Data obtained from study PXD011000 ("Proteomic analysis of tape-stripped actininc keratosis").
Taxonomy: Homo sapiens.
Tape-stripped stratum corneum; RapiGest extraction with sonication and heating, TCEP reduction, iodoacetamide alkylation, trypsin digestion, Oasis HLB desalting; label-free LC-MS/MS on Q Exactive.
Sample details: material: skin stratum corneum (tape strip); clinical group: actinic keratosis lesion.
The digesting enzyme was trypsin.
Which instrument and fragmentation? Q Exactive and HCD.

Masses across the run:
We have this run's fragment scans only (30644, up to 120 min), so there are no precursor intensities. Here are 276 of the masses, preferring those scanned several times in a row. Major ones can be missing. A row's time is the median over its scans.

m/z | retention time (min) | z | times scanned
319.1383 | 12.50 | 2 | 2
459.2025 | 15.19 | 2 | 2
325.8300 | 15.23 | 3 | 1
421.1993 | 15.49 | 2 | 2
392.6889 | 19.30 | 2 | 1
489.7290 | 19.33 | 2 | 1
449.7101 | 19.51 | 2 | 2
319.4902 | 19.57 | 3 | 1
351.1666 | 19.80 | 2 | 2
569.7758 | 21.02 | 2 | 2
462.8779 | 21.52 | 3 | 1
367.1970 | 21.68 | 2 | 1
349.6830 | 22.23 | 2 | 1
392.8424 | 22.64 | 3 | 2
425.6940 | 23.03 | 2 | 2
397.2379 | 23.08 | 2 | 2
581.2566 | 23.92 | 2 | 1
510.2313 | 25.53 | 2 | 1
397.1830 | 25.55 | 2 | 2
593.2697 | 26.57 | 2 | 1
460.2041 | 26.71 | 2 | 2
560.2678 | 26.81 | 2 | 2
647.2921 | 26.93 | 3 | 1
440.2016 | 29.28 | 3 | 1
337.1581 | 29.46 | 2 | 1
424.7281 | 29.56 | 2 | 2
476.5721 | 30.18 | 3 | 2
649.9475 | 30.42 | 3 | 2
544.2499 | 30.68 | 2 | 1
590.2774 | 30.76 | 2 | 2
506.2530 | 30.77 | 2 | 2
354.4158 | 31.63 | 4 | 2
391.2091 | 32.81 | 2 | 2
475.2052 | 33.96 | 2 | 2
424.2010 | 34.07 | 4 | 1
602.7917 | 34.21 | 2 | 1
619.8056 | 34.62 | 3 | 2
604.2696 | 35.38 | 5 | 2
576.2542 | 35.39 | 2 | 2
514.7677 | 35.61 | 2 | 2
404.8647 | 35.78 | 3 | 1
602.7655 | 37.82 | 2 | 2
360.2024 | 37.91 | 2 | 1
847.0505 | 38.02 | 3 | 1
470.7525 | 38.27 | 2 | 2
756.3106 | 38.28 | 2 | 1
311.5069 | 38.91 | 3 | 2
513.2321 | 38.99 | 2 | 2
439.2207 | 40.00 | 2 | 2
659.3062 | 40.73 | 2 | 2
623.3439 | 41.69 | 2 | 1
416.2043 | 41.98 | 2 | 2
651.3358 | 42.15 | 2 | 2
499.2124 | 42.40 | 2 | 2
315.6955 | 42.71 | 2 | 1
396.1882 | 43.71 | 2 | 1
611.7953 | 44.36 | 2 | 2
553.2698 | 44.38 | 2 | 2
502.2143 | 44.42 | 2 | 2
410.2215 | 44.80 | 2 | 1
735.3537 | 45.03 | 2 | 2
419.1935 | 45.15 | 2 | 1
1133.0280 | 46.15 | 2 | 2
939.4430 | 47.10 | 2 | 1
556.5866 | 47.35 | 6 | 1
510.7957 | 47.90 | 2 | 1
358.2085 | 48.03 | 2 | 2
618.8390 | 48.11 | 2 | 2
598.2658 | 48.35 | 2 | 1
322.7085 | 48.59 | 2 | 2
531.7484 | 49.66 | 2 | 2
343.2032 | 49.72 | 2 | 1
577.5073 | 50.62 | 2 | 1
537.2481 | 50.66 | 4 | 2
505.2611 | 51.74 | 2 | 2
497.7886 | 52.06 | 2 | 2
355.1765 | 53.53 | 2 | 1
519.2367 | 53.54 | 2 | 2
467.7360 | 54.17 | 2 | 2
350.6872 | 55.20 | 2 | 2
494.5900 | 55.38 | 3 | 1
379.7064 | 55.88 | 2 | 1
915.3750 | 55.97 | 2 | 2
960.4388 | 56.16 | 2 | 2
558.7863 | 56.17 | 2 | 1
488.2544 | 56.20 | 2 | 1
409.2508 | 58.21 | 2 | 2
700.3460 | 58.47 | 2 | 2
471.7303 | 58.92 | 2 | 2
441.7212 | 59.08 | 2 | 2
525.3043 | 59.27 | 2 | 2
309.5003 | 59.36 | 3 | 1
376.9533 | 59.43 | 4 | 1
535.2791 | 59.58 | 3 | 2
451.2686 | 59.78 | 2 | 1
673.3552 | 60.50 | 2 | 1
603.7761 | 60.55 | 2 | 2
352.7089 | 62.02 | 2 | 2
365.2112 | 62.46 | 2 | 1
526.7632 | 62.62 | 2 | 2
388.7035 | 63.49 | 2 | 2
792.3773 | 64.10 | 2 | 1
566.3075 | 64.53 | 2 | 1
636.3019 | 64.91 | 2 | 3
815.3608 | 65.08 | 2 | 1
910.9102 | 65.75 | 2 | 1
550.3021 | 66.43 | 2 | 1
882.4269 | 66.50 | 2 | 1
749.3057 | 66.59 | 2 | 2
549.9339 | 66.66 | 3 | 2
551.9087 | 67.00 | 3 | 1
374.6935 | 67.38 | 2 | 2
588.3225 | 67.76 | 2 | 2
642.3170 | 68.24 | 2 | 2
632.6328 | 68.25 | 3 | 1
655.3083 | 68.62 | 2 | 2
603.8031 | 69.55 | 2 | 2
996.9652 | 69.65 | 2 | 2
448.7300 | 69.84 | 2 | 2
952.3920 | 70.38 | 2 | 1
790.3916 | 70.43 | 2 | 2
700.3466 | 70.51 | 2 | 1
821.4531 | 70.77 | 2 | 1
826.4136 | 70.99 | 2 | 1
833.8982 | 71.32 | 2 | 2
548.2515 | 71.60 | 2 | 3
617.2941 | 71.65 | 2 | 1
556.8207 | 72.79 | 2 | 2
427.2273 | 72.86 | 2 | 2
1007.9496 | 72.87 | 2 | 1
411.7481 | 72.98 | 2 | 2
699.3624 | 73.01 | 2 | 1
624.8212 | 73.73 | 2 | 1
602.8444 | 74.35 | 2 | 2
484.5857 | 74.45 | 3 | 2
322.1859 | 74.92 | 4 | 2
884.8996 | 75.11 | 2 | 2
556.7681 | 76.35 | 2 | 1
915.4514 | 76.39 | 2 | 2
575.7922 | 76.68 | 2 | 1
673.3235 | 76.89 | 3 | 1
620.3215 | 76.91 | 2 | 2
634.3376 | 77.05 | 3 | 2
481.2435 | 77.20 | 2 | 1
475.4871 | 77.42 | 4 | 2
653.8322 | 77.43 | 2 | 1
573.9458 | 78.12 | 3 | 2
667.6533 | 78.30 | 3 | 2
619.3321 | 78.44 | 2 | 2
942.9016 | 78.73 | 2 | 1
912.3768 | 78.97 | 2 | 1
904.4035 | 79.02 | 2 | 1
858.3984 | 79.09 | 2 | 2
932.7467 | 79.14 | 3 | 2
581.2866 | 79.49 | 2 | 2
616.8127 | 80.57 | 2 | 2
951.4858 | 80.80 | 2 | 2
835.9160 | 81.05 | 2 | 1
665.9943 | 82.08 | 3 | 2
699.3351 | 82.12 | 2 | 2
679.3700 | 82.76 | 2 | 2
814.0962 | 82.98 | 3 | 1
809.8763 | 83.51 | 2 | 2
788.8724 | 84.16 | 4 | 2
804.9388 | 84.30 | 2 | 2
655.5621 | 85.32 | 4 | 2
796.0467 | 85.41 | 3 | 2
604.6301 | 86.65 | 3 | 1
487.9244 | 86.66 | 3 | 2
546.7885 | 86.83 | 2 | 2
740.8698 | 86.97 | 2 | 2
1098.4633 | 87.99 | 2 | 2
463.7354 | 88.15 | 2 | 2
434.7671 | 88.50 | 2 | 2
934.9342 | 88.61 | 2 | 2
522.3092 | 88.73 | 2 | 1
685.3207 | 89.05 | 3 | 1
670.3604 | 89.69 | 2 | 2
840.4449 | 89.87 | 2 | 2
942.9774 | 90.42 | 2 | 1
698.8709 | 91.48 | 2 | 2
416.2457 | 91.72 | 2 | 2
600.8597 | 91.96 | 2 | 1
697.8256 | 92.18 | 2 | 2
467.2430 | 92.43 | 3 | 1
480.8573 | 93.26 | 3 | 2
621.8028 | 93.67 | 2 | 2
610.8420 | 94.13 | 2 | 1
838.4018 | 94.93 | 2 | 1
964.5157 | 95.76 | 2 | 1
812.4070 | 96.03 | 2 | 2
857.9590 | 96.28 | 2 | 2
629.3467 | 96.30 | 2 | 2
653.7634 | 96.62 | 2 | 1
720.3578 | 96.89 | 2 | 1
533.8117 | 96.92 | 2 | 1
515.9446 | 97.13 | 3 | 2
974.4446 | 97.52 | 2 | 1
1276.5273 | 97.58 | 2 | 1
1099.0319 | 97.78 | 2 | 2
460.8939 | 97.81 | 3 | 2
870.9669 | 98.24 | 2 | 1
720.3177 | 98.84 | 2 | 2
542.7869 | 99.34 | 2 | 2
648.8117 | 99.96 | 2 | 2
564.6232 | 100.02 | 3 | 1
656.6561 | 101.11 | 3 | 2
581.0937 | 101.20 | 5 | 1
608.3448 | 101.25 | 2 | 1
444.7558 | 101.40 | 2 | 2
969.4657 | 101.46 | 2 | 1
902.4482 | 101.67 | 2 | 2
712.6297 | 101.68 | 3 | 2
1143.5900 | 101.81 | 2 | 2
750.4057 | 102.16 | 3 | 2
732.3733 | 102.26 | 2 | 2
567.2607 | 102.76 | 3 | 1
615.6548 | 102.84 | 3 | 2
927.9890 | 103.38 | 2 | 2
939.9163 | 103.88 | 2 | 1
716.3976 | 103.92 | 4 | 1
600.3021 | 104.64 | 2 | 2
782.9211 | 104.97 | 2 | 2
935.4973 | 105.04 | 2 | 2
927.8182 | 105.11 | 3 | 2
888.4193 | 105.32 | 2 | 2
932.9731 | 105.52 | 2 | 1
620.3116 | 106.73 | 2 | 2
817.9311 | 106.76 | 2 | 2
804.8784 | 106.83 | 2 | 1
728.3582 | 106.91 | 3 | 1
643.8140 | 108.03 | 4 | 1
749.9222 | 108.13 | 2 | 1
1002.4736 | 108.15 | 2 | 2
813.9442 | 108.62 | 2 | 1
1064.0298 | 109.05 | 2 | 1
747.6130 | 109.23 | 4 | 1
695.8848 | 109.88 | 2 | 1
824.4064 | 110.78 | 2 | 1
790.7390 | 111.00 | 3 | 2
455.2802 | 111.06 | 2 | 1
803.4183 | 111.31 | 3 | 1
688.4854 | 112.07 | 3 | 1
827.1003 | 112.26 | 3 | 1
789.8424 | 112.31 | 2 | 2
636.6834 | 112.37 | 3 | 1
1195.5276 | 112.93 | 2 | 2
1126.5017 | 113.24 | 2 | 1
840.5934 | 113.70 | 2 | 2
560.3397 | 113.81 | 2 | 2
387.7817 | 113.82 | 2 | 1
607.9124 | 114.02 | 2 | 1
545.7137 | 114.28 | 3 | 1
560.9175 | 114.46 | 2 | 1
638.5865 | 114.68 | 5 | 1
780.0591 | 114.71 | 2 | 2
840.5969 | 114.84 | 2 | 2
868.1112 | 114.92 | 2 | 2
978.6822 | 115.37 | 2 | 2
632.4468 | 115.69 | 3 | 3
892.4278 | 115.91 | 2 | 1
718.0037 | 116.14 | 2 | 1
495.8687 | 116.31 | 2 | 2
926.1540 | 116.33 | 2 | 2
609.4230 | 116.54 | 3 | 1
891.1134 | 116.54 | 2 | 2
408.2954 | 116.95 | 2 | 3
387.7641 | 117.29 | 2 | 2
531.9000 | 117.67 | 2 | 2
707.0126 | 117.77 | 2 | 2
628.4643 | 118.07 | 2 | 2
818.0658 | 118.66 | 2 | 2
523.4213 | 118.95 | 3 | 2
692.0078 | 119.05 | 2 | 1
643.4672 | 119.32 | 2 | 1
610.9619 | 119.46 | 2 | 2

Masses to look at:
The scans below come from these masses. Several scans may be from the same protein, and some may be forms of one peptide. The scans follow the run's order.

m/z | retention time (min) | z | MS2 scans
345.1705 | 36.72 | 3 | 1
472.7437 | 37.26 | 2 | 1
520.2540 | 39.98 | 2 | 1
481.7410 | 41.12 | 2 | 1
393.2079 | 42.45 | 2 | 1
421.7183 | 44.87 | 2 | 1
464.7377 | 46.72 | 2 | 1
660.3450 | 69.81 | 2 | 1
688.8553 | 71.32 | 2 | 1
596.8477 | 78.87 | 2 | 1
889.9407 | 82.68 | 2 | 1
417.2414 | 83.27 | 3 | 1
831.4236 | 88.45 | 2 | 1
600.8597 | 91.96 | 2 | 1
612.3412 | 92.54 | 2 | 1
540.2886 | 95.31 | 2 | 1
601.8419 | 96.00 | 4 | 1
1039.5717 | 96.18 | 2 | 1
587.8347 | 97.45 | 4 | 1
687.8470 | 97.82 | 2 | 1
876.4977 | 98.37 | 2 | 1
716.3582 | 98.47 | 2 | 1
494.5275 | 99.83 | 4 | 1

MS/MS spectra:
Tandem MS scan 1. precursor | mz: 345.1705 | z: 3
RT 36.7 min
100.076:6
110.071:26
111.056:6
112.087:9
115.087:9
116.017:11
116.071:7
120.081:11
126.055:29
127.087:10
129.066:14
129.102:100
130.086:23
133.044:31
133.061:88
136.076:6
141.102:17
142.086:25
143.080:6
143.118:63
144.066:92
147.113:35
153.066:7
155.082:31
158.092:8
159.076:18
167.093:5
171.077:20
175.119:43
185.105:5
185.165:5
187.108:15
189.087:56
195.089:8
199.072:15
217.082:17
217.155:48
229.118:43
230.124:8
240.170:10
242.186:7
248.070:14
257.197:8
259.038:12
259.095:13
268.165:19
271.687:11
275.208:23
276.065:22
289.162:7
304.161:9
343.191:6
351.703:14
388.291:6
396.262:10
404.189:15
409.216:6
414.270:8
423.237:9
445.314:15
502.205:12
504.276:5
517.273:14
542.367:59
Proposed sequence: DTDC[Carbamidomethyl]PGIKK
Assignment confidence: firm, 99%
Competing matches: -
Source protein: Elafin (PI3, P19957)
Annotation: y(1) = 147.11 | y(2) = 275.21 | y(3) = 388.29 | y(4) = 445.31 | y(5) = 542.37 | y(5) 2+ = 271.69 | y(6) 2+ = 351.70 | y(7) 2+ = 409.22 | b(2) = 217.08 | y(1)-H2O = 129.10 | y(1)-NH3 = 130.09 | y(2)-H2O = 257.20 | y(6)-NH3 2+ = 343.19 | b(2)-H2O = 199.07 | a(2) = 189.09 | int(PGI) = 268.17 | int(PGIK) = 396.26 | imm. C(cam) = 133.04

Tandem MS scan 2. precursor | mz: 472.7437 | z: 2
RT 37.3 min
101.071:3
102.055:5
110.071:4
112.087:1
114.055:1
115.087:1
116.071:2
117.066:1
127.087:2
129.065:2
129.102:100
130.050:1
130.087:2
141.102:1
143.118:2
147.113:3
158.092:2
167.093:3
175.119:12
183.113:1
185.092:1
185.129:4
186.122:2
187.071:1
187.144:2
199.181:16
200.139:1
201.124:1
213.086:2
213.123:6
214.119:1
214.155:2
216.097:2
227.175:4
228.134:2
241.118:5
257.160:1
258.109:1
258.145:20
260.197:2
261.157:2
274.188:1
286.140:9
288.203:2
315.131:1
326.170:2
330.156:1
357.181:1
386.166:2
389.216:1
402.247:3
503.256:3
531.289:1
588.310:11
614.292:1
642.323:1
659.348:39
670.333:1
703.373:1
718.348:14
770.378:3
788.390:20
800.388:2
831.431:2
Proposed sequence: [Carbamidomethyl]-VEAGEQVR
Assignment confidence: good, 85%
Competing matches: -
Source protein: Kallikrein-13 (KLK13, Q9UKR3)
Annotation: y(1) = 175.12 | y(2) = 274.19 | y(3) = 402.25 | y(4) = 531.29 | y(5) = 588.31 | y(6) = 659.35 | y(7) = 788.39 | b(2) = 286.14 | b(3) = 357.18 | y(1)-NH3 = 158.09 | y(2)-NH3 = 257.16 | y(6)-NH3 = 642.32 | a(1) = 129.10 | a(2) = 258.15 | int(AG) = 129.07 | int(GE) = 187.07 | int(QV-CO) = 200.14 | int(QV) = 228.13 | int(EQ) = 258.11 | int(GEQ) = 315.13 | int(AGEQ) = 386.17 | imm. Q = 101.07 | imm. E = 102.06 | imm. R-NH3 = 112.09

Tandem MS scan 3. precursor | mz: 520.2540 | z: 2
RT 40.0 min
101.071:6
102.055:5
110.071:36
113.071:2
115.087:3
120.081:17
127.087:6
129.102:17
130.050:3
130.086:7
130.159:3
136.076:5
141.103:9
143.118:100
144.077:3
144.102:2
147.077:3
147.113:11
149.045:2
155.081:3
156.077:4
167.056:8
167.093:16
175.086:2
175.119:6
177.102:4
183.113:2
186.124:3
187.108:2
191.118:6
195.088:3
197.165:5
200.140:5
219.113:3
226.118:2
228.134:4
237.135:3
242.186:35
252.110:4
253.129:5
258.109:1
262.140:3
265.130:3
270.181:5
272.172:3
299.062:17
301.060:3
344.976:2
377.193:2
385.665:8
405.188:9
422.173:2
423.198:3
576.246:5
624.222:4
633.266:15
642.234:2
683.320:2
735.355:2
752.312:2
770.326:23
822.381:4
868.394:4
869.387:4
Proposed sequence: [Carbamidomethyl]-LVHGGPC[Carbamidomethyl]DK
Assignment confidence: good, 85%
Competing matches: -
Source protein: Kallikrein-6 (KLK6, Q92876)
Annotation: y(1) = 147.11 | y(2) = 262.14 | y(3) = 422.17 | y(5) = 576.25 | y(6) = 633.27 | y(7) = 770.33 | y(7) 2+ = 385.67 | y(8) = 869.39 | b(2) = 270.18 | y(1)-H2O = 129.10 | y(1)-NH3 = 130.09 | y(7)-H2O = 752.31 | a(1) = 143.12 | a(2) = 242.19 | int(GP-CO) = 127.09 | int(GP) = 155.08 | int(HG-CO) = 167.09 | int(HG) = 195.09 | int(VH) = 237.14 | int(HGG) = 252.11 | imm. H = 110.07

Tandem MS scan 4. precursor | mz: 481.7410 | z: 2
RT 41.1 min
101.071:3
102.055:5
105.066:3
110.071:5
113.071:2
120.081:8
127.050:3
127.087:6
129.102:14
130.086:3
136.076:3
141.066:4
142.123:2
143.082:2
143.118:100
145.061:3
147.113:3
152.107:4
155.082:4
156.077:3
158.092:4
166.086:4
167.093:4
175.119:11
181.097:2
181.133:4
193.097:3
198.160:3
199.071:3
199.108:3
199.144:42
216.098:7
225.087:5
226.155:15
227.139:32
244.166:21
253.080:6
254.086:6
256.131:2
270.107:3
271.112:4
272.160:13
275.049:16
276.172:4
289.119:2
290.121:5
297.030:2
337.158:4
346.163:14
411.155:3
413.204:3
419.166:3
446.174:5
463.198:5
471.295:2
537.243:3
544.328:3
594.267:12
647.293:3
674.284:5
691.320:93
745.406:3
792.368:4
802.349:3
Proposed sequence: [Carbamidomethyl]-LTPGTTC[Carbamidomethyl]R
Assignment confidence: good, 85%
Competing matches: -
Source protein: Kallikrein-13 (KLK13, Q9UKR3)
Annotation: y(1) = 175.12 | y(4) = 537.24 | y(5) = 594.27 | y(6) = 691.32 | y(6) 2+ = 346.16 | y(7) = 792.37 | b(2) = 272.16 | y(1)-NH3 = 158.09 | y(3)-NH3 = 419.17 | y(6)-H2O 2+ = 337.16 | a(1) = 143.12 | a(2) = 244.17 | int(PG-CO) = 127.09 | int(PG) = 155.08 | int(TP-H2O) = 181.10 | int(TP) = 199.11 | int(TPG) = 256.13

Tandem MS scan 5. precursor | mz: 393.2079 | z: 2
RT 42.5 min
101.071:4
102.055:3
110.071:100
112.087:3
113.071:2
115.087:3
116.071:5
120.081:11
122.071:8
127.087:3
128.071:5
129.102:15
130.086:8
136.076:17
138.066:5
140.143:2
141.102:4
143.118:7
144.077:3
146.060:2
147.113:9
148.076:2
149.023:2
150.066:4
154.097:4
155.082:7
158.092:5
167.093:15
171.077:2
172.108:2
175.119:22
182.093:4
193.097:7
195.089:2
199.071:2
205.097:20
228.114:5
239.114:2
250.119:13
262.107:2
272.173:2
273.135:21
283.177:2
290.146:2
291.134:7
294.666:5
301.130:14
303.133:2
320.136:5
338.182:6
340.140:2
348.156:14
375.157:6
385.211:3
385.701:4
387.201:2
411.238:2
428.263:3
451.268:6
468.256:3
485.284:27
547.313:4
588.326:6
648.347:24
Proposed sequence: HYGPGVR
Assignment confidence: good, 95%
Competing matches: -
Source protein: F-box only protein 50 (NCCRP1, Q6ZVX7)
Annotation: y(1) = 175.12 | y(4) = 428.26 | y(5) = 485.28 | y(6) = 648.35 | b(2) = 301.13 | y(1)-NH3 = 158.09 | y(4)-NH3 = 411.24 | y(5)-NH3 = 468.26 | b(3)-H2O = 340.14 | a(2) = 273.14 | int(GP-CO) = 127.09 | int(GP) = 155.08 | imm. H = 110.07 | imm. R-NH3 = 112.09 | imm. Y = 136.08

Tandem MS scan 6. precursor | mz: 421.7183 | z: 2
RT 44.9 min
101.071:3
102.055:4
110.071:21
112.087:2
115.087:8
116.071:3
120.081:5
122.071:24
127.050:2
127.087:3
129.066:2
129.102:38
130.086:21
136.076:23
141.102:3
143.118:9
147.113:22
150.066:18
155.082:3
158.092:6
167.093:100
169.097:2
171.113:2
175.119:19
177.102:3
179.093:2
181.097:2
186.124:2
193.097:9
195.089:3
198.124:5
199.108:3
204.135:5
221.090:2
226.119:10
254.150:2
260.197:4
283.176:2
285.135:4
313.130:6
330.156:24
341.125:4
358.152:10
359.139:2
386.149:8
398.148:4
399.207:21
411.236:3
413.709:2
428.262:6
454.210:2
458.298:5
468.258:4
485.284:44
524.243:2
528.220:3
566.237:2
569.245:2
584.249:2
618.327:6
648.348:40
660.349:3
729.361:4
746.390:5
Proposed sequence: H[Carbamidomethyl]YGPGVR
Assignment confidence: tentative, 45%
Competing matches: [Carbamidomethyl]-HYGPGVR [tentative, 40%]
Too few site-determining ions to place the modification firmly.
Source protein: F-box only protein 50 (NCCRP1, Q6ZVX7)
Annotation (first sequence): y(1) = 175.12 | y(4) = 428.26 | y(5) = 485.28 | y(6) = 648.35 | b(2) = 358.15 | b(5) = 569.25 | y(1)-NH3 = 158.09 | y(4)-NH3 = 411.24 | y(5)-NH3 = 468.26 | a(1) = 167.09 | a(2) = 330.16 | int(GP-CO) = 127.09 | int(GP) = 155.08 | int(PGV) = 254.15 | imm. H = 110.07 | imm. R-NH3 = 112.09 | imm. Y = 136.08

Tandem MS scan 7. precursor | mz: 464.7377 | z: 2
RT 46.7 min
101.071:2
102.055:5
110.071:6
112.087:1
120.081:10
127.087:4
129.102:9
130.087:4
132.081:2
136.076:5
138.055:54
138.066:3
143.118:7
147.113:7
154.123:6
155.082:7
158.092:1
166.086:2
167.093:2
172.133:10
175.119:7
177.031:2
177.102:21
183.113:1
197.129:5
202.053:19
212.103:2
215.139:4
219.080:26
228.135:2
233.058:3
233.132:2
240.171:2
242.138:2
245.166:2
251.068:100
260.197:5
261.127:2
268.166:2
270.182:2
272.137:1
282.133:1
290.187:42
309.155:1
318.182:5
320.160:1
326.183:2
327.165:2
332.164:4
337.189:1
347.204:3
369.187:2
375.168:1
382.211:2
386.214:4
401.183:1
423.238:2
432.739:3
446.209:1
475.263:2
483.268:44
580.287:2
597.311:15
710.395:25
Proposed sequence: AM[Oxidation]LNPPNR
Assignment confidence: firm, 99%
Competing matches: -
Source protein: Elafin (PI3, P19957)
Annotation: y(1) = 175.12 | y(3) = 386.21 | y(4) = 483.27 | y(4) 2+ = 242.14 | y(5) = 597.31 | y(6) = 710.40 | b(2) = 219.08 | b(3) = 332.16 | b(4) = 446.21 | y(1)-NH3 = 158.09 | y(2)-NH3 = 272.14 | y(3)-NH3 = 369.19 | y(5)-NH3 = 580.29 | b(2)-CH4SO = 155.08 | b(3)-CH4SO = 268.17 | b(4)-CH4SO = 382.21 | precursor-CH4SO 2+ = 432.74 | int(NPP) = 309.16 | int(M[Oxidation]LN) = 375.17 | imm. R-NH3 = 112.09

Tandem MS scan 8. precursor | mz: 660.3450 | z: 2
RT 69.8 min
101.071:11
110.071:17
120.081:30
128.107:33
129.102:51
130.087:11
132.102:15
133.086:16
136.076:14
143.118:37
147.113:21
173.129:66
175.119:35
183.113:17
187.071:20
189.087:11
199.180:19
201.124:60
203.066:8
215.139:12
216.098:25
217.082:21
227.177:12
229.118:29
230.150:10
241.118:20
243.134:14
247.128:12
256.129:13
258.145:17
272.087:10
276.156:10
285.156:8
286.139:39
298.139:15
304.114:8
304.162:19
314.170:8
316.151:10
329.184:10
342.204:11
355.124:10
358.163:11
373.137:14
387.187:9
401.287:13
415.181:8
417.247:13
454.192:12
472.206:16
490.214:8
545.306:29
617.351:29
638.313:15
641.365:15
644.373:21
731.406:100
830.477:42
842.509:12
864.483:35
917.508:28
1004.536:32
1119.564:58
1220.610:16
Proposed sequence: VTDSSVSVQLRE
Assignment confidence: firm, 99%
Competing matches: -
Source protein: F-box only protein 50 (NCCRP1, Q6ZVX7)
Annotation: y(2) = 304.16 | y(3) = 417.25 | y(4) = 545.31 | y(5) = 644.37 | y(6) = 731.41 | y(7) = 830.48 | y(8) = 917.51 | y(9) = 1004.54 | y(10) = 1119.56 | y(11) = 1220.61 | b(2) = 201.12 | b(3) = 316.15 | b(5) = 490.21 | b(2)-H2O = 183.11 | b(3)-H2O = 298.14 | b(5)-H2O = 472.21 | a(2) = 173.13 | int(TD-CO) = 189.09 | int(DS) = 203.07 | int(TD) = 217.08 | int(TDS) = 304.11 | imm. Q = 101.07

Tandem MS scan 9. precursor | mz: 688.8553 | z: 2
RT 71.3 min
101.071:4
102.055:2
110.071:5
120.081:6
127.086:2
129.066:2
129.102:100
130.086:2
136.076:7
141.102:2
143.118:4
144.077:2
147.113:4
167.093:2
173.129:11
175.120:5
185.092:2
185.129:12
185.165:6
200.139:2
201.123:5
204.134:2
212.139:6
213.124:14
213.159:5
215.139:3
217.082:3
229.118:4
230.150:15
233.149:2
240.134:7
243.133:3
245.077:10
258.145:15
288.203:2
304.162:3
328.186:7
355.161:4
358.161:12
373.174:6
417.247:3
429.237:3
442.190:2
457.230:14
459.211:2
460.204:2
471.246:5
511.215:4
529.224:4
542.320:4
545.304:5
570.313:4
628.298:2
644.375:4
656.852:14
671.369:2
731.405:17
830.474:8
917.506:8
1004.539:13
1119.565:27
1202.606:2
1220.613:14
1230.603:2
Compared with scan 8, this peptide measures about 57.02 Da heavier. The peaks in common include that scan's y(4), y(5), y(6), y(7), y(8), y(9), y(10) and y(11). Shifted by that mass: that scan's b(2) to 258.15, b(3) to 373.17.
Proposed sequence: [Carbamidomethyl]-VTDSSVSVQLRE
Assignment confidence: fair, 80%
Competing matches: -
Source protein: F-box only protein 50 (NCCRP1, Q6ZVX7), if the peptide is right
Annotation: y(2) = 304.16 | y(3) = 417.25 | y(4) = 545.30 | y(5) = 644.38 | y(6) = 731.41 | y(7) = 830.47 | y(8) = 917.51 | y(9) = 1004.54 | y(10) = 1119.57 | y(11) = 1220.61 | b(2) = 258.15 | b(3) = 373.17 | b(4) = 460.20 | y(11)-H2O = 1202.61 | b(2)-H2O = 240.13 | b(3)-H2O = 355.16 | b(4)-H2O = 442.19 | b(5)-H2O = 529.22 | b(6)-H2O = 628.30 | a(1) = 129.10 | a(2) = 230.15 | int(TD) = 217.08 | imm. Q = 101.07 | imm. E = 102.06

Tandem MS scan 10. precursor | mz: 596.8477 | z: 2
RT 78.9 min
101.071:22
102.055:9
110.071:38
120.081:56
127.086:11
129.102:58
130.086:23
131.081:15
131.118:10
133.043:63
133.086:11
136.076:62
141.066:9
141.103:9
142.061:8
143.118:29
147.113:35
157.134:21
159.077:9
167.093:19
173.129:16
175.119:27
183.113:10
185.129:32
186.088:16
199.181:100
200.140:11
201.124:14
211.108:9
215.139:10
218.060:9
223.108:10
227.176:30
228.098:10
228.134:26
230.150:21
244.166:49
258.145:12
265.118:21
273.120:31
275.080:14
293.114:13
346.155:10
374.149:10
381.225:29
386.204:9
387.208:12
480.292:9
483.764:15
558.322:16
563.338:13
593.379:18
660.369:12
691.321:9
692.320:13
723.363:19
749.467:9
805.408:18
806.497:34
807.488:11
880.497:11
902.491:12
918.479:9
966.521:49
Proposed sequence: LLC[Carbamidomethyl]GGVLVHPK
Assignment confidence: firm, 99%
Competing matches: -
Source protein: Kallikrein-13 (KLK13, Q9UKR3)
Annotation: y(1) = 147.11 | y(2) = 244.17 | y(3) = 381.23 | y(4) = 480.29 | y(5) = 593.38 | y(7) = 749.47 | y(8) = 806.50 | y(9) = 966.52 | y(9) 2+ = 483.76 | b(2) = 227.18 | b(3) = 387.21 | y(1)-H2O = 129.10 | y(1)-NH3 = 130.09 | a(2) = 199.18 | int(C[Carbamidomethyl]GG) = 275.08 | int(C[Carbamidomethyl]GGV) = 374.15 | imm. H = 110.07 | imm. C(cam) = 133.04

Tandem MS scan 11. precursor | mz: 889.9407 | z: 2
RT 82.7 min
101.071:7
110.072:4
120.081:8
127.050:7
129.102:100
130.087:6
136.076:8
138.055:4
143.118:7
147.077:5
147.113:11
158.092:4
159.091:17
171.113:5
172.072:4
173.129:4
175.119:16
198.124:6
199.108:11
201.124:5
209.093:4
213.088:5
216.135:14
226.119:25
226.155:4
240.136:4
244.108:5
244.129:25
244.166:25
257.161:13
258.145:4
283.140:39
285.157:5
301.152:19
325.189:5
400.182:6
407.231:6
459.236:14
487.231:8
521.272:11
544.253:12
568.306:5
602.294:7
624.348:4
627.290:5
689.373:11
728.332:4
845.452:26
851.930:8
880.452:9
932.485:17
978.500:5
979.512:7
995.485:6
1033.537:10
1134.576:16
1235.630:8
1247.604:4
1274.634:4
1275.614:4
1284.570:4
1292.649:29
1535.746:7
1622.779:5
Proposed sequence: [Carbamidomethyl]-VSGWGTTTSPQVNYPK
Assignment confidence: good, 85%
Competing matches: -
Source protein: Kallikrein-13 (KLK13, Q9UKR3)
Annotation: y(1) = 147.11 | y(2) = 244.17 | y(3) = 407.23 | y(4) = 521.27 | y(7) = 845.45 | y(8) = 932.49 | y(9) = 1033.54 | y(10) = 1134.58 | y(11) = 1235.63 | y(12) = 1292.65 | y(14) = 1535.75 | y(15) = 1622.78 | b(2) = 244.13 | b(3) = 301.15 | b(4) = 487.23 | b(5) = 544.25 | y(1)-NH3 = 130.09 | y(2)-H2O = 226.16 | y(12)-H2O = 1274.63 | y(12)-NH3 = 1275.61 | b(2)-H2O = 226.12 | b(3)-H2O = 283.14 | b(6)-H2O = 627.29 | b(7)-H2O = 728.33 | a(1) = 129.10 | a(2) = 216.14 | a(4) = 459.24 | int(GW) = 244.11 | int(PQV) = 325.19 | int(PQVNY) = 602.29 | imm. Q = 101.07 | imm. Y = 136.08 | imm. W = 159.09

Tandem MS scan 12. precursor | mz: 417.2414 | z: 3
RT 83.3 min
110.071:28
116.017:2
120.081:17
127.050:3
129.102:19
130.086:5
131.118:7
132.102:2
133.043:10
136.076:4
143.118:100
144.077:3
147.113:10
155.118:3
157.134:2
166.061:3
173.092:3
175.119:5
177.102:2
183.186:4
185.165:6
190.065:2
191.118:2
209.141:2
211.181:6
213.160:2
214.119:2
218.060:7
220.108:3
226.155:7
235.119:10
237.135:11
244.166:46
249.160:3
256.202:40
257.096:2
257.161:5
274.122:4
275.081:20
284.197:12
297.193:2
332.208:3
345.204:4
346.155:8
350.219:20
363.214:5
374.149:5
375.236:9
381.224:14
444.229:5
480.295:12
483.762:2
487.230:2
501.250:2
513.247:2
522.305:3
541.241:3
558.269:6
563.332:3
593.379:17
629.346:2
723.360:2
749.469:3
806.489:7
Compared with scan 10, this peptide measures about 57.02 Da heavier. Recurring here: that scan's y(1), y(2), y(3), y(4), y(5), y(7), y(8) and y(9) 2+. Moved by the same mass: scan 10's b(2) to 284.20, b(3) to 444.23.
Proposed sequence: [Carbamidomethyl]-LLC[Carbamidomethyl]GGVLVHPK
Assignment confidence: fair, 75%
Competing matches: -
Source protein: Kallikrein-13 (KLK13, Q9UKR3), if the peptide is right
Annotation: y(1) = 147.11 | y(2) = 244.17 | y(3) = 381.22 | y(3) 2+ = 191.12 | y(4) = 480.30 | y(5) = 593.38 | y(5) 2+ = 297.19 | y(7) = 749.47 | y(7) 2+ = 375.24 | y(8) = 806.49 | y(9) 2+ = 483.76 | b(2) = 284.20 | b(3) = 444.23 | b(4) = 501.25 | b(5) = 558.27 | y(1)-H2O = 129.10 | y(1)-NH3 = 130.09 | y(2)-H2O = 226.16 | y(3)-H2O = 363.21 | a(1) = 143.12 | a(2) = 256.20 | int(VL-CO) = 185.17 | int(C[Carbamidomethyl]G-CO) = 190.07 | int(VH-CO) = 209.14 | int(VL) = 213.16 | int(GGV) = 214.12 | int(C[Carbamidomethyl]G) = 218.06 | int(HP) = 235.12 | int(VH) = 237.14 | int(LC[Carbamidomethyl]) = 274.12 | int(C[Carbamidomethyl]GG) = 275.08 | int(LVH) = 350.22 | int(C[Carbamidomethyl]GGV) = 374.15 | imm. H = 110.07 | imm. C(cam) = 133.04

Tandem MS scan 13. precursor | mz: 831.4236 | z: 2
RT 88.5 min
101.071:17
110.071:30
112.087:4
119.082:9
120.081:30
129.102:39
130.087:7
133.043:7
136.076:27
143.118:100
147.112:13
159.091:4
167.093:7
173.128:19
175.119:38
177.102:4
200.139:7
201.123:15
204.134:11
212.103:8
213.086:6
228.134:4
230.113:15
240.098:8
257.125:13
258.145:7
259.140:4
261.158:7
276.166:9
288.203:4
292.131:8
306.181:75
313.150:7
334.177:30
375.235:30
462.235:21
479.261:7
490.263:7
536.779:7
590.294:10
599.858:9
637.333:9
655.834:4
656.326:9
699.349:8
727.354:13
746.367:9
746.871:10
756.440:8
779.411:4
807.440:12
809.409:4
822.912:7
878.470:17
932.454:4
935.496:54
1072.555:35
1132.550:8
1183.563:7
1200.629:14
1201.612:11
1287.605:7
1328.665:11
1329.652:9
Proposed sequence: [Carbamidomethyl]-LYQQHGAGLFDVTR
Assignment confidence: good, 90%
Competing matches: -
Source protein: Tripeptidyl-peptidase 1 (TPP1, O14773)
Annotation: y(1) = 175.12 | y(2) = 276.17 | y(3) = 375.24 | y(4) = 490.26 | y(5) = 637.33 | y(7) = 807.44 | y(8) = 878.47 | y(9) = 935.50 | y(10) = 1072.56 | y(10) 2+ = 536.78 | y(11) = 1200.63 | y(12) = 1328.67 | y(13) 2+ = 746.37 | b(2) = 334.18 | b(3) = 462.24 | b(4) = 590.29 | b(5) = 727.35 | b(11) = 1287.61 | y(2)-NH3 = 259.14 | y(12)-H2O 2+ = 655.83 | y(12)-NH3 2+ = 656.33 | a(1) = 143.12 | a(2) = 306.18 | precursor-NH3 2+ = 822.91 | int(VT-CO) = 173.13 | int(VT) = 201.12 | int(QQ) = 257.13 | int(LF) = 261.16 | int(YQ) = 292.13 | imm. Q = 101.07 | imm. H = 110.07 | imm. R-NH3 = 112.09 | imm. F = 120.08 | imm. Y = 136.08 | y(13) 2+ 13C = 746.87

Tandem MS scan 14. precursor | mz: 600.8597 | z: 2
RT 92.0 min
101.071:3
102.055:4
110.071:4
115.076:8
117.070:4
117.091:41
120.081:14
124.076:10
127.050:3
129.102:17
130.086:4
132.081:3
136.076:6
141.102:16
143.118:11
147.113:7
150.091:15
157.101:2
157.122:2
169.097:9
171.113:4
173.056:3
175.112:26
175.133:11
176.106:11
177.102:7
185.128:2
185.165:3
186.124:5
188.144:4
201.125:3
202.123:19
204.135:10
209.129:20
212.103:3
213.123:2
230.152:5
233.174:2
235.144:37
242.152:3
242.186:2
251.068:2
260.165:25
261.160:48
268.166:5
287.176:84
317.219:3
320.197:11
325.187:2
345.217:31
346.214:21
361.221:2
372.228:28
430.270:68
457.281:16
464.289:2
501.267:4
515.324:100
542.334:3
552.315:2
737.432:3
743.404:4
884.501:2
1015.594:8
Proposed sequence: [Carbamidomethyl]-KPNLQVFLGK
Assignment confidence: speculative, 25%
Competing matches: K[Carbamidomethyl]PNLQVFLGK [speculative, 10%]
Too few site-determining ions to place the modification firmly.
Source protein: Kallikrein-6 (KLK6, Q92876), if the peptide is right
Annotation (first sequence): y(1) = 147.11 | y(2) = 204.14 | y(3) = 317.22 | y(4) = 464.29 | y(6) 2+ = 346.21 | y(9) = 1015.59 | b(1) = 186.12 | b(6) = 737.43 | b(7) = 884.50 | y(1)-H2O = 129.10 | y(1)-NH3 = 130.09 | imm. Q = 101.07 | imm. F = 120.08

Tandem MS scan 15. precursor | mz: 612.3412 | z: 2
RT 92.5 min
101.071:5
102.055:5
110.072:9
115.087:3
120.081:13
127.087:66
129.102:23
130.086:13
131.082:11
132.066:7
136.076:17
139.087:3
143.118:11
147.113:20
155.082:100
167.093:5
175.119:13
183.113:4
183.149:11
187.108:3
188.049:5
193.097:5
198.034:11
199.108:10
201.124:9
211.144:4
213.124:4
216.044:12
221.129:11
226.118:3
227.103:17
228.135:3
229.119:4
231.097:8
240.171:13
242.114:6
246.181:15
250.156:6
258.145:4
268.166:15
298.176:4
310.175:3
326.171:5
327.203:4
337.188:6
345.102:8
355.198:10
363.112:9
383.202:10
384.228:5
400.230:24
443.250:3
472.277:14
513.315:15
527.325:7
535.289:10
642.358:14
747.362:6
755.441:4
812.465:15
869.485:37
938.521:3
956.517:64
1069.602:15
Proposed sequence: GPLSGGLELPQR
Assignment confidence: firm, 99%
Competing matches: -
Source protein: F-box only protein 50 (NCCRP1, Q6ZVX7)
Annotation: y(1) = 175.12 | y(3) = 400.23 | y(4) = 513.32 | y(5) = 642.36 | y(6) = 755.44 | y(7) = 812.47 | y(8) = 869.49 | y(9) = 956.52 | y(10) = 1069.60 | b(2) = 155.08 | b(3) = 268.17 | b(4) = 355.20 | y(3)-NH3 = 383.20 | b(3)-H2O = 250.16 | b(4)-H2O = 337.19 | a(2) = 127.09 | a(3) = 240.17 | a(4) = 327.20 | int(LS-H2O) = 183.11 | int(PL-CO) = 183.15 | int(LS) = 201.12 | int(PL) = 211.14 | int(PQ) = 226.12 | int(GGL) = 228.14 | int(LSG) = 258.15 | int(PLS) = 298.18 | imm. Q = 101.07 | imm. E = 102.06

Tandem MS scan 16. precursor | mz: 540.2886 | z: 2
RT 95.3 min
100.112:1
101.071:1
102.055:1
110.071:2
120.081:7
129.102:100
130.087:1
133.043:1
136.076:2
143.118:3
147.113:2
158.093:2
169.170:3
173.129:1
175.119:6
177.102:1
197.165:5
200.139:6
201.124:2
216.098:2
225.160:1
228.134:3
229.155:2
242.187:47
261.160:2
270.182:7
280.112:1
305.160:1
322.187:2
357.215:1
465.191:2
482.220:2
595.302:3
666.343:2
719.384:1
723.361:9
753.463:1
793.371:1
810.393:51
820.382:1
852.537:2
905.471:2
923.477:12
Proposed sequence: [Carbamidomethyl]-VLSGALC[Carbamidomethyl]FR
Assignment confidence: good, 90%
Competing matches: -
Source protein: Interleukin-36 receptor antagonist protein (IL36RN, Q9UBH0)
Annotation: y(1) = 175.12 | y(2) = 322.19 | y(3) = 482.22 | y(4) = 595.30 | y(5) = 666.34 | y(6) = 723.36 | y(7) = 810.39 | y(8) = 923.48 | b(2) = 270.18 | b(3) = 357.22 | y(1)-NH3 = 158.09 | y(2)-NH3 = 305.16 | y(3)-NH3 = 465.19 | y(7)-NH3 = 793.37 | a(1) = 129.10 | a(2) = 242.19 | int(LS-CO) = 173.13 | int(LS) = 201.12 | int(SGA) = 216.10 | imm. F = 120.08 | imm. C(cam) = 133.04

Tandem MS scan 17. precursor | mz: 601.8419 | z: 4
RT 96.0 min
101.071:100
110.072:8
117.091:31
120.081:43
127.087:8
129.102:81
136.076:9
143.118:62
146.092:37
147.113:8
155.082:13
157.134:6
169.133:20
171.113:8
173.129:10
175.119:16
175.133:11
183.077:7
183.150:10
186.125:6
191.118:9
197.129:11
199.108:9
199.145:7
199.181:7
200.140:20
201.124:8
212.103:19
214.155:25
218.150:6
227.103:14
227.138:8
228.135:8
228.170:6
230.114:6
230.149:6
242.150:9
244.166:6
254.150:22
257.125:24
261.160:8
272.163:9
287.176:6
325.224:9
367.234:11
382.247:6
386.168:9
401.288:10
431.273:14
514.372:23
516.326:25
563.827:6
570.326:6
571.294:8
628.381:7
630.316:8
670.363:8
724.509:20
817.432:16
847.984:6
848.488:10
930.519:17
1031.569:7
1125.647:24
Proposed sequence: [Carbamidomethyl]-AQEPVKGPVSTKPGSC[Carbamidomethyl]PIILIR
Assignment confidence: speculative, 35%
Competing matches: -
Source protein: Elafin (PI3, P19957), if the peptide is right
Annotation: y(1) = 175.12 | y(3) = 401.29 | y(4) = 514.37 | y(6) = 724.51 | y(10) = 1125.65 | y(16) 2+ = 847.98 | b(2) = 257.13 | b(3) = 386.17 | a(1) = 101.07 | int(GPV) = 254.15 | int(PVK) = 325.22 | int(PVKG) = 382.25 | y(16) 2+ 13C = 848.49

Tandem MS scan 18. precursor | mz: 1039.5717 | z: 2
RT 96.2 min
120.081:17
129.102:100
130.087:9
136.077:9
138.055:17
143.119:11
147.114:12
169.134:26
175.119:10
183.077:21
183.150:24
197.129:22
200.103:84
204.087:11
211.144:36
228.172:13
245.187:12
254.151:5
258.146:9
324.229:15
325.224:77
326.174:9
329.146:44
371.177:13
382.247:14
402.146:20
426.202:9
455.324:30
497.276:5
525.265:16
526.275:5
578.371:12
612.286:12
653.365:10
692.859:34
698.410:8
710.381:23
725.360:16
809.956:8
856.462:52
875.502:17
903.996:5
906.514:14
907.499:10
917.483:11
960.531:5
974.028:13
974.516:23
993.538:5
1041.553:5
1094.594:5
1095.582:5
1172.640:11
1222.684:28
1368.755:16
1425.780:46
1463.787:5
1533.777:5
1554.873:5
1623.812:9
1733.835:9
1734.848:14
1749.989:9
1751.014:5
Proposed sequence: AQEPVKGPVSTKPGSC[Carbamidomethyl]PIIL
Assignment confidence: firm, 99%
Competing matches: -
Source protein: Elafin (PI3, P19957)
Annotation: y(2) = 245.19 | y(4) = 455.32 | y(8) = 856.46 | y(11) = 1172.64 | y(13) = 1368.76 | y(14) = 1425.78 | y(17) = 1749.99 | y(17) 2+ = 875.50 | b(2) = 200.10 | b(3) = 329.15 | b(4) = 426.20 | b(5) = 525.27 | b(6) = 653.37 | b(7) = 710.38 | b(9) = 906.51 | b(10) = 993.54 | b(10) 2+ = 497.28 | b(11) = 1094.59 | b(12) = 1222.68 | b(15) = 1463.79 | b(16) = 1623.81 | b(18) 2+ = 917.48 | b(19) 2+ = 974.03 | b(2)-NH3 = 183.08 | int(PV-CO) = 169.13 | int(PI-CO) = 183.15 | int(PV) = 197.13 | int(PI) = 211.14 | int(VK) = 228.17 | int(GPV) = 254.15 | int(PII) = 324.23 | int(PVK) = 325.22 | int(EPV) = 326.17 | int(C[Carbamidomethyl]PI) = 371.18 | int(PVKG) = 382.25 | int(PGSC[Carbamidomethyl]) = 402.15 | int(PVKGPV) = 578.37 | int(PGSC[Carbamidomethyl]PI) = 612.29

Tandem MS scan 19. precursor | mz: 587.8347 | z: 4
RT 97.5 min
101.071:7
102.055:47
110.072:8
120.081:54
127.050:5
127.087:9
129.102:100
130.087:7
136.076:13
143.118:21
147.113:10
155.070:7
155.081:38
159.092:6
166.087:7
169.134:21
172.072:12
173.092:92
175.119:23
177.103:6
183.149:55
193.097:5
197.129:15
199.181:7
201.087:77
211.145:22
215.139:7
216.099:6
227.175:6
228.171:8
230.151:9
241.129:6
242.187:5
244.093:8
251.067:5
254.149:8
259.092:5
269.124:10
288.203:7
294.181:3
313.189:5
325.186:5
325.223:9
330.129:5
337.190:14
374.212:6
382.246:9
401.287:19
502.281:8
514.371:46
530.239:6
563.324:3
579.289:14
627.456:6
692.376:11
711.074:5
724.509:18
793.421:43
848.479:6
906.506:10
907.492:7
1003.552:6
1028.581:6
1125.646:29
Proposed sequence: AQ[Deamidated]EPVKGPVSTKPGSC[Carbamidomethyl]PIILIR
Assignment confidence: fair, 80%
Competing matches: AQEPVKGPVSTKPGSC[Carbamidomethyl]PIILIR at M+1 [speculative, 5%]
A deamidated peptide is hard to tell from a heavier isotope of the unmodified one.
Source protein: Elafin (PI3, P19957)
Annotation (first sequence): y(1) = 175.12 | y(2) = 288.20 | y(3) = 401.29 | y(4) = 514.37 | y(5) = 627.46 | y(6) = 724.51 | y(10) = 1125.65 | y(10) 2+ = 563.32 | b(2) = 201.09 | b(3) = 330.13 | b(9) = 907.49 | a(2) = 173.09 | int(GPV) = 254.15 | int(PVK) = 325.22 | int(PVKG) = 382.25 | imm. E = 102.06

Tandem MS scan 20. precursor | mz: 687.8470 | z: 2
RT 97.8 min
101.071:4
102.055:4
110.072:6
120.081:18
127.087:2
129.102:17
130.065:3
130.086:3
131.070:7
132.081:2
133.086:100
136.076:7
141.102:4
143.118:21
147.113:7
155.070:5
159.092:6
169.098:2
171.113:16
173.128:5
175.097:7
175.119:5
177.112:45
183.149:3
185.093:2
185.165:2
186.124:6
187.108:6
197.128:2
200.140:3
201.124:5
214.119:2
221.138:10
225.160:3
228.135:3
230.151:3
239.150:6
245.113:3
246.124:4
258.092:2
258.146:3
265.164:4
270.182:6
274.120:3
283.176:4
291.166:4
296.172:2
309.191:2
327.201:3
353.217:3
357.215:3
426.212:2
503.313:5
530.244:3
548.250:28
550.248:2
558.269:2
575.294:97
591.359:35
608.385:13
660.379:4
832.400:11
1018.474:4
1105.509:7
Proposed sequence: GLVSWGNIPC[Carbamidomethyl]GSK
Assignment confidence: firm, 99%
Competing matches: -
Source protein: Kallikrein-6 (KLK6, Q92876)
Annotation: y(1) = 147.11 | y(3) = 291.17 | y(5) = 548.25 | y(8) = 832.40 | y(9) = 1018.47 | y(10) = 1105.51 | b(2) = 171.11 | b(3) = 270.18 | b(4) = 357.22 | y(1)-H2O = 129.10 | y(1)-NH3 = 130.09 | y(5)-H2O = 530.24 | a(2) = 143.12 | imm. W = 159.09

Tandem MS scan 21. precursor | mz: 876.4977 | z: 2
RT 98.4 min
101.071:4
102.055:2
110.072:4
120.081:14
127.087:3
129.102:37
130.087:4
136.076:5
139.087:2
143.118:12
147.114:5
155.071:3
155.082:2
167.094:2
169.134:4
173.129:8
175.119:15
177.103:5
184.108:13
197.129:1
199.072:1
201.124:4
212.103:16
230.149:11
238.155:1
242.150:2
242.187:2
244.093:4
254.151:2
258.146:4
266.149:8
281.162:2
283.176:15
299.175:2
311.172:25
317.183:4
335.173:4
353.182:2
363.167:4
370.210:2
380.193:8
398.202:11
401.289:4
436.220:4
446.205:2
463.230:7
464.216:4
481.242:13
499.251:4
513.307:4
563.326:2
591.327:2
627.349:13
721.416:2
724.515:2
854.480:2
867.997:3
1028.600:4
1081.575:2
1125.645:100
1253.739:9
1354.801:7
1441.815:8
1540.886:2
Proposed sequence: [Carbamidomethyl]-GPVSTKPGSC[Carbamidomethyl]PIILIR
Assignment confidence: fair, 70%
Competing matches: -
Source protein: Elafin (PI3, P19957), if the peptide is right
Annotation: y(1) = 175.12 | y(3) = 401.29 | y(6) = 724.52 | y(9) = 1028.60 | y(10) = 1125.65 | y(10) 2+ = 563.33 | y(11) = 1253.74 | y(12) = 1354.80 | y(13) = 1441.82 | y(13) 2+ = 721.42 | y(14) = 1540.89 | b(2) = 212.10 | b(3) = 311.17 | b(4) = 398.20 | b(5) = 499.25 | b(6) = 627.35 | b(4)-H2O = 380.19 | b(5)-H2O = 481.24 | a(2) = 184.11 | a(3) = 283.18 | a(4) = 370.21 | precursor-NH3 2+ = 868.00 | int(PG-CO) = 127.09 | int(PG) = 155.08 | int(PV-CO) = 169.13 | int(PV) = 197.13 | int(TK) = 230.15 | int(STK) = 317.18 | int(PVSTK) = 513.31

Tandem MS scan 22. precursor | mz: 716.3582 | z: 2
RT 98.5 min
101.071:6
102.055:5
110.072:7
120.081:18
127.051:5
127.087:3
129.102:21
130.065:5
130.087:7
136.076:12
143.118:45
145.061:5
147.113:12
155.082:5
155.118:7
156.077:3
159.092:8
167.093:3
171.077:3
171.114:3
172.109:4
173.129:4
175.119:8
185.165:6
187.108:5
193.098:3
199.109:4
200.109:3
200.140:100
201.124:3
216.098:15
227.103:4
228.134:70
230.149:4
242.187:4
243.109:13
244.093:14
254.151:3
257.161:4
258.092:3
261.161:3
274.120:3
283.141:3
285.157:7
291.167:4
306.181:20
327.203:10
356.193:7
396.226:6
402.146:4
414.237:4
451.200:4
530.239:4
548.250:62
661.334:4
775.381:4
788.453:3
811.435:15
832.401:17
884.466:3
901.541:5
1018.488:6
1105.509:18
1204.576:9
Against scan 20, this peptide measures about 57.02 Da heavier. Recurring here: that scan's y(1), y(3), y(5), y(8), y(9) and y(10). Shifted by that mass: scan 20's b(2) to 228.13, b(3) to 327.20, b(4) to 414.24.
Proposed sequence: [Carbamidomethyl]-GLVSWGNIPC[Carbamidomethyl]GSK
Assignment confidence: fair, 70%
Competing matches: -
Source protein: Kallikrein-6 (KLK6, Q92876), if the peptide is right
Annotation: y(1) = 147.11 | y(3) = 291.17 | y(4) = 451.20 | y(5) = 548.25 | y(6) = 661.33 | y(7) = 775.38 | y(8) = 832.40 | y(9) = 1018.49 | y(10) = 1105.51 | y(11) = 1204.58 | b(2) = 228.13 | b(3) = 327.20 | b(4) = 414.24 | b(8) = 884.47 | y(1)-H2O = 129.10 | y(1)-NH3 = 130.09 | y(5)-H2O = 530.24 | b(4)-H2O = 396.23 | a(2) = 200.14 | int(GS-H2O) = 127.05 | int(GS) = 145.06 | int(VS) = 187.11 | int(PC[Carbamidomethyl]) = 258.09 | int(SW) = 274.12 | int(GNI) = 285.16 | int(PC[Carbamidomethyl]GS) = 402.15 | imm. W = 159.09

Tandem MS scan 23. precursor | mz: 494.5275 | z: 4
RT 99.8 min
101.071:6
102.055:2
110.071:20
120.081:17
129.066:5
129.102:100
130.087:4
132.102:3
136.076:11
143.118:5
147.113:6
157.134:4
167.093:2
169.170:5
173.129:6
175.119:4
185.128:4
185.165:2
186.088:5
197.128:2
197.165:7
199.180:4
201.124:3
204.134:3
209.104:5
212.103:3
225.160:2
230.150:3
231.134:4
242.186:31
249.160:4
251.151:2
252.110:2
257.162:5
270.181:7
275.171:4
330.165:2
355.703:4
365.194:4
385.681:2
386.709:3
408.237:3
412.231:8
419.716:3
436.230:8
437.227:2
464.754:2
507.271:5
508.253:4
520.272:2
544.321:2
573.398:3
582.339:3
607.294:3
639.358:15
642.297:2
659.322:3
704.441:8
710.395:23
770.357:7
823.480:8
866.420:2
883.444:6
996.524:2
Proposed sequence: [Carbamidomethyl]-VLYLHNNQLLAGGLHAGK
Assignment confidence: fair, 70%
Competing matches: -
Source protein: Interleukin-36 receptor antagonist protein (IL36RN, Q9UBH0), if the peptide is right
Annotation: y(1) = 147.11 | y(2) = 204.13 | y(3) = 275.17 | y(4) = 412.23 | y(6) = 582.34 | y(7) = 639.36 | y(8) = 710.40 | y(8) 2+ = 355.70 | y(9) = 823.48 | b(2) = 270.18 | b(8) 2+ = 520.27 | y(1)-NH3 = 130.09 | y(3)-H2O = 257.16 | a(1) = 129.10 | a(2) = 242.19 | int(AG) = 129.07 | int(LA-CO) = 157.13 | int(LA) = 185.13 | int(AGG) = 186.09 | int(HA) = 209.10 | int(LH) = 251.15 | int(HN) = 252.11 | int(LHN) = 365.19 | imm. Q = 101.07 | imm. H = 110.07 | imm. Y = 136.08

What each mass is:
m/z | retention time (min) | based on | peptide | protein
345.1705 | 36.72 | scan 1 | DTDC[Carbamidomethyl]PGIKK | PI3
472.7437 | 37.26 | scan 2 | [Carbamidomethyl]-VEAGEQVR | KLK13
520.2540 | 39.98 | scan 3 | [Carbamidomethyl]-LVHGGPC[Carbamidomethyl]DK | KLK6
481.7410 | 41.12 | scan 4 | [Carbamidomethyl]-LTPGTTC[Carbamidomethyl]R | KLK13
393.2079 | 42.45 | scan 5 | HYGPGVR | NCCRP1
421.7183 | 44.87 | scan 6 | H[Carbamidomethyl]YGPGVR (site uncertain) | NCCRP1
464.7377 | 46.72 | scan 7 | AM[Oxidation]LNPPNR | PI3
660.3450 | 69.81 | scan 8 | VTDSSVSVQLRE | NCCRP1
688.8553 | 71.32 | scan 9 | [Carbamidomethyl]-VTDSSVSVQLRE (uncertain) | NCCRP1, if the peptide is right
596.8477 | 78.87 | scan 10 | LLC[Carbamidomethyl]GGVLVHPK | KLK13
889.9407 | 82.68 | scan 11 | [Carbamidomethyl]-VSGWGTTTSPQVNYPK | KLK13
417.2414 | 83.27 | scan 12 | [Carbamidomethyl]-LLC[Carbamidomethyl]GGVLVHPK (uncertain) | KLK13, if the peptide is right
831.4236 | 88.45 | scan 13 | [Carbamidomethyl]-LYQQHGAGLFDVTR | TPP1
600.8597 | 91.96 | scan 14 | [Carbamidomethyl]-KPNLQVFLGK (only a guess) | KLK6, if the peptide is right
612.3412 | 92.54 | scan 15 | GPLSGGLELPQR | NCCRP1
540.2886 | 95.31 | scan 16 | [Carbamidomethyl]-VLSGALC[Carbamidomethyl]FR | IL36RN
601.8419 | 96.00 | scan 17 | [Carbamidomethyl]-AQEPVKGPVSTKPGSC[Carbamidomethyl]PIILIR (only a guess) | PI3, if the peptide is right
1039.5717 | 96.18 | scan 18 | AQEPVKGPVSTKPGSC[Carbamidomethyl]PIIL | PI3
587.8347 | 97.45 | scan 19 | AQ[Deamidated]EPVKGPVSTKPGSC[Carbamidomethyl]PIILIR (uncertain) | PI3
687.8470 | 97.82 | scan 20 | GLVSWGNIPC[Carbamidomethyl]GSK | KLK6
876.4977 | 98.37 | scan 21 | [Carbamidomethyl]-GPVSTKPGSC[Carbamidomethyl]PIILIR (uncertain) | PI3, if the peptide is right
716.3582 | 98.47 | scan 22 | [Carbamidomethyl]-GLVSWGNIPC[Carbamidomethyl]GSK (uncertain) | KLK6, if the peptide is right
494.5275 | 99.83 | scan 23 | [Carbamidomethyl]-VLYLHNNQLLAGGLHAGK (uncertain) | IL36RN, if the peptide is right

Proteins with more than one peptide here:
- Scans 1, 7, 18 and 19: 4 peptides of Elafin (PI3, P19957). These scans cover residues 61-82, 84-91 and 95-103 of its 117 residues. Scans 17 and 21 may belong here too.
- Scans 2, 4, 10 and 11: 4 peptides of Kallikrein-13 (KLK13, Q9UKR3). These scans cover residues 59-69, 94-101 and 151-174 of its 277 residues. Scan 12 may belong here too.
- Scans 3 and 20: 2 peptides of Kallikrein-6 (KLK6, Q92876). These scans cover residues 22-30 and 209-221 of its 244 residues. Scans 14 and 22 may belong here too.
- Scans 5, 6, 8 and 15: 3 peptides of F-box only protein 50 (NCCRP1, Q6ZVX7). These scans cover residues 78-89, 236-242 and 264-275 of its 275 residues. Scan 9 may belong here too.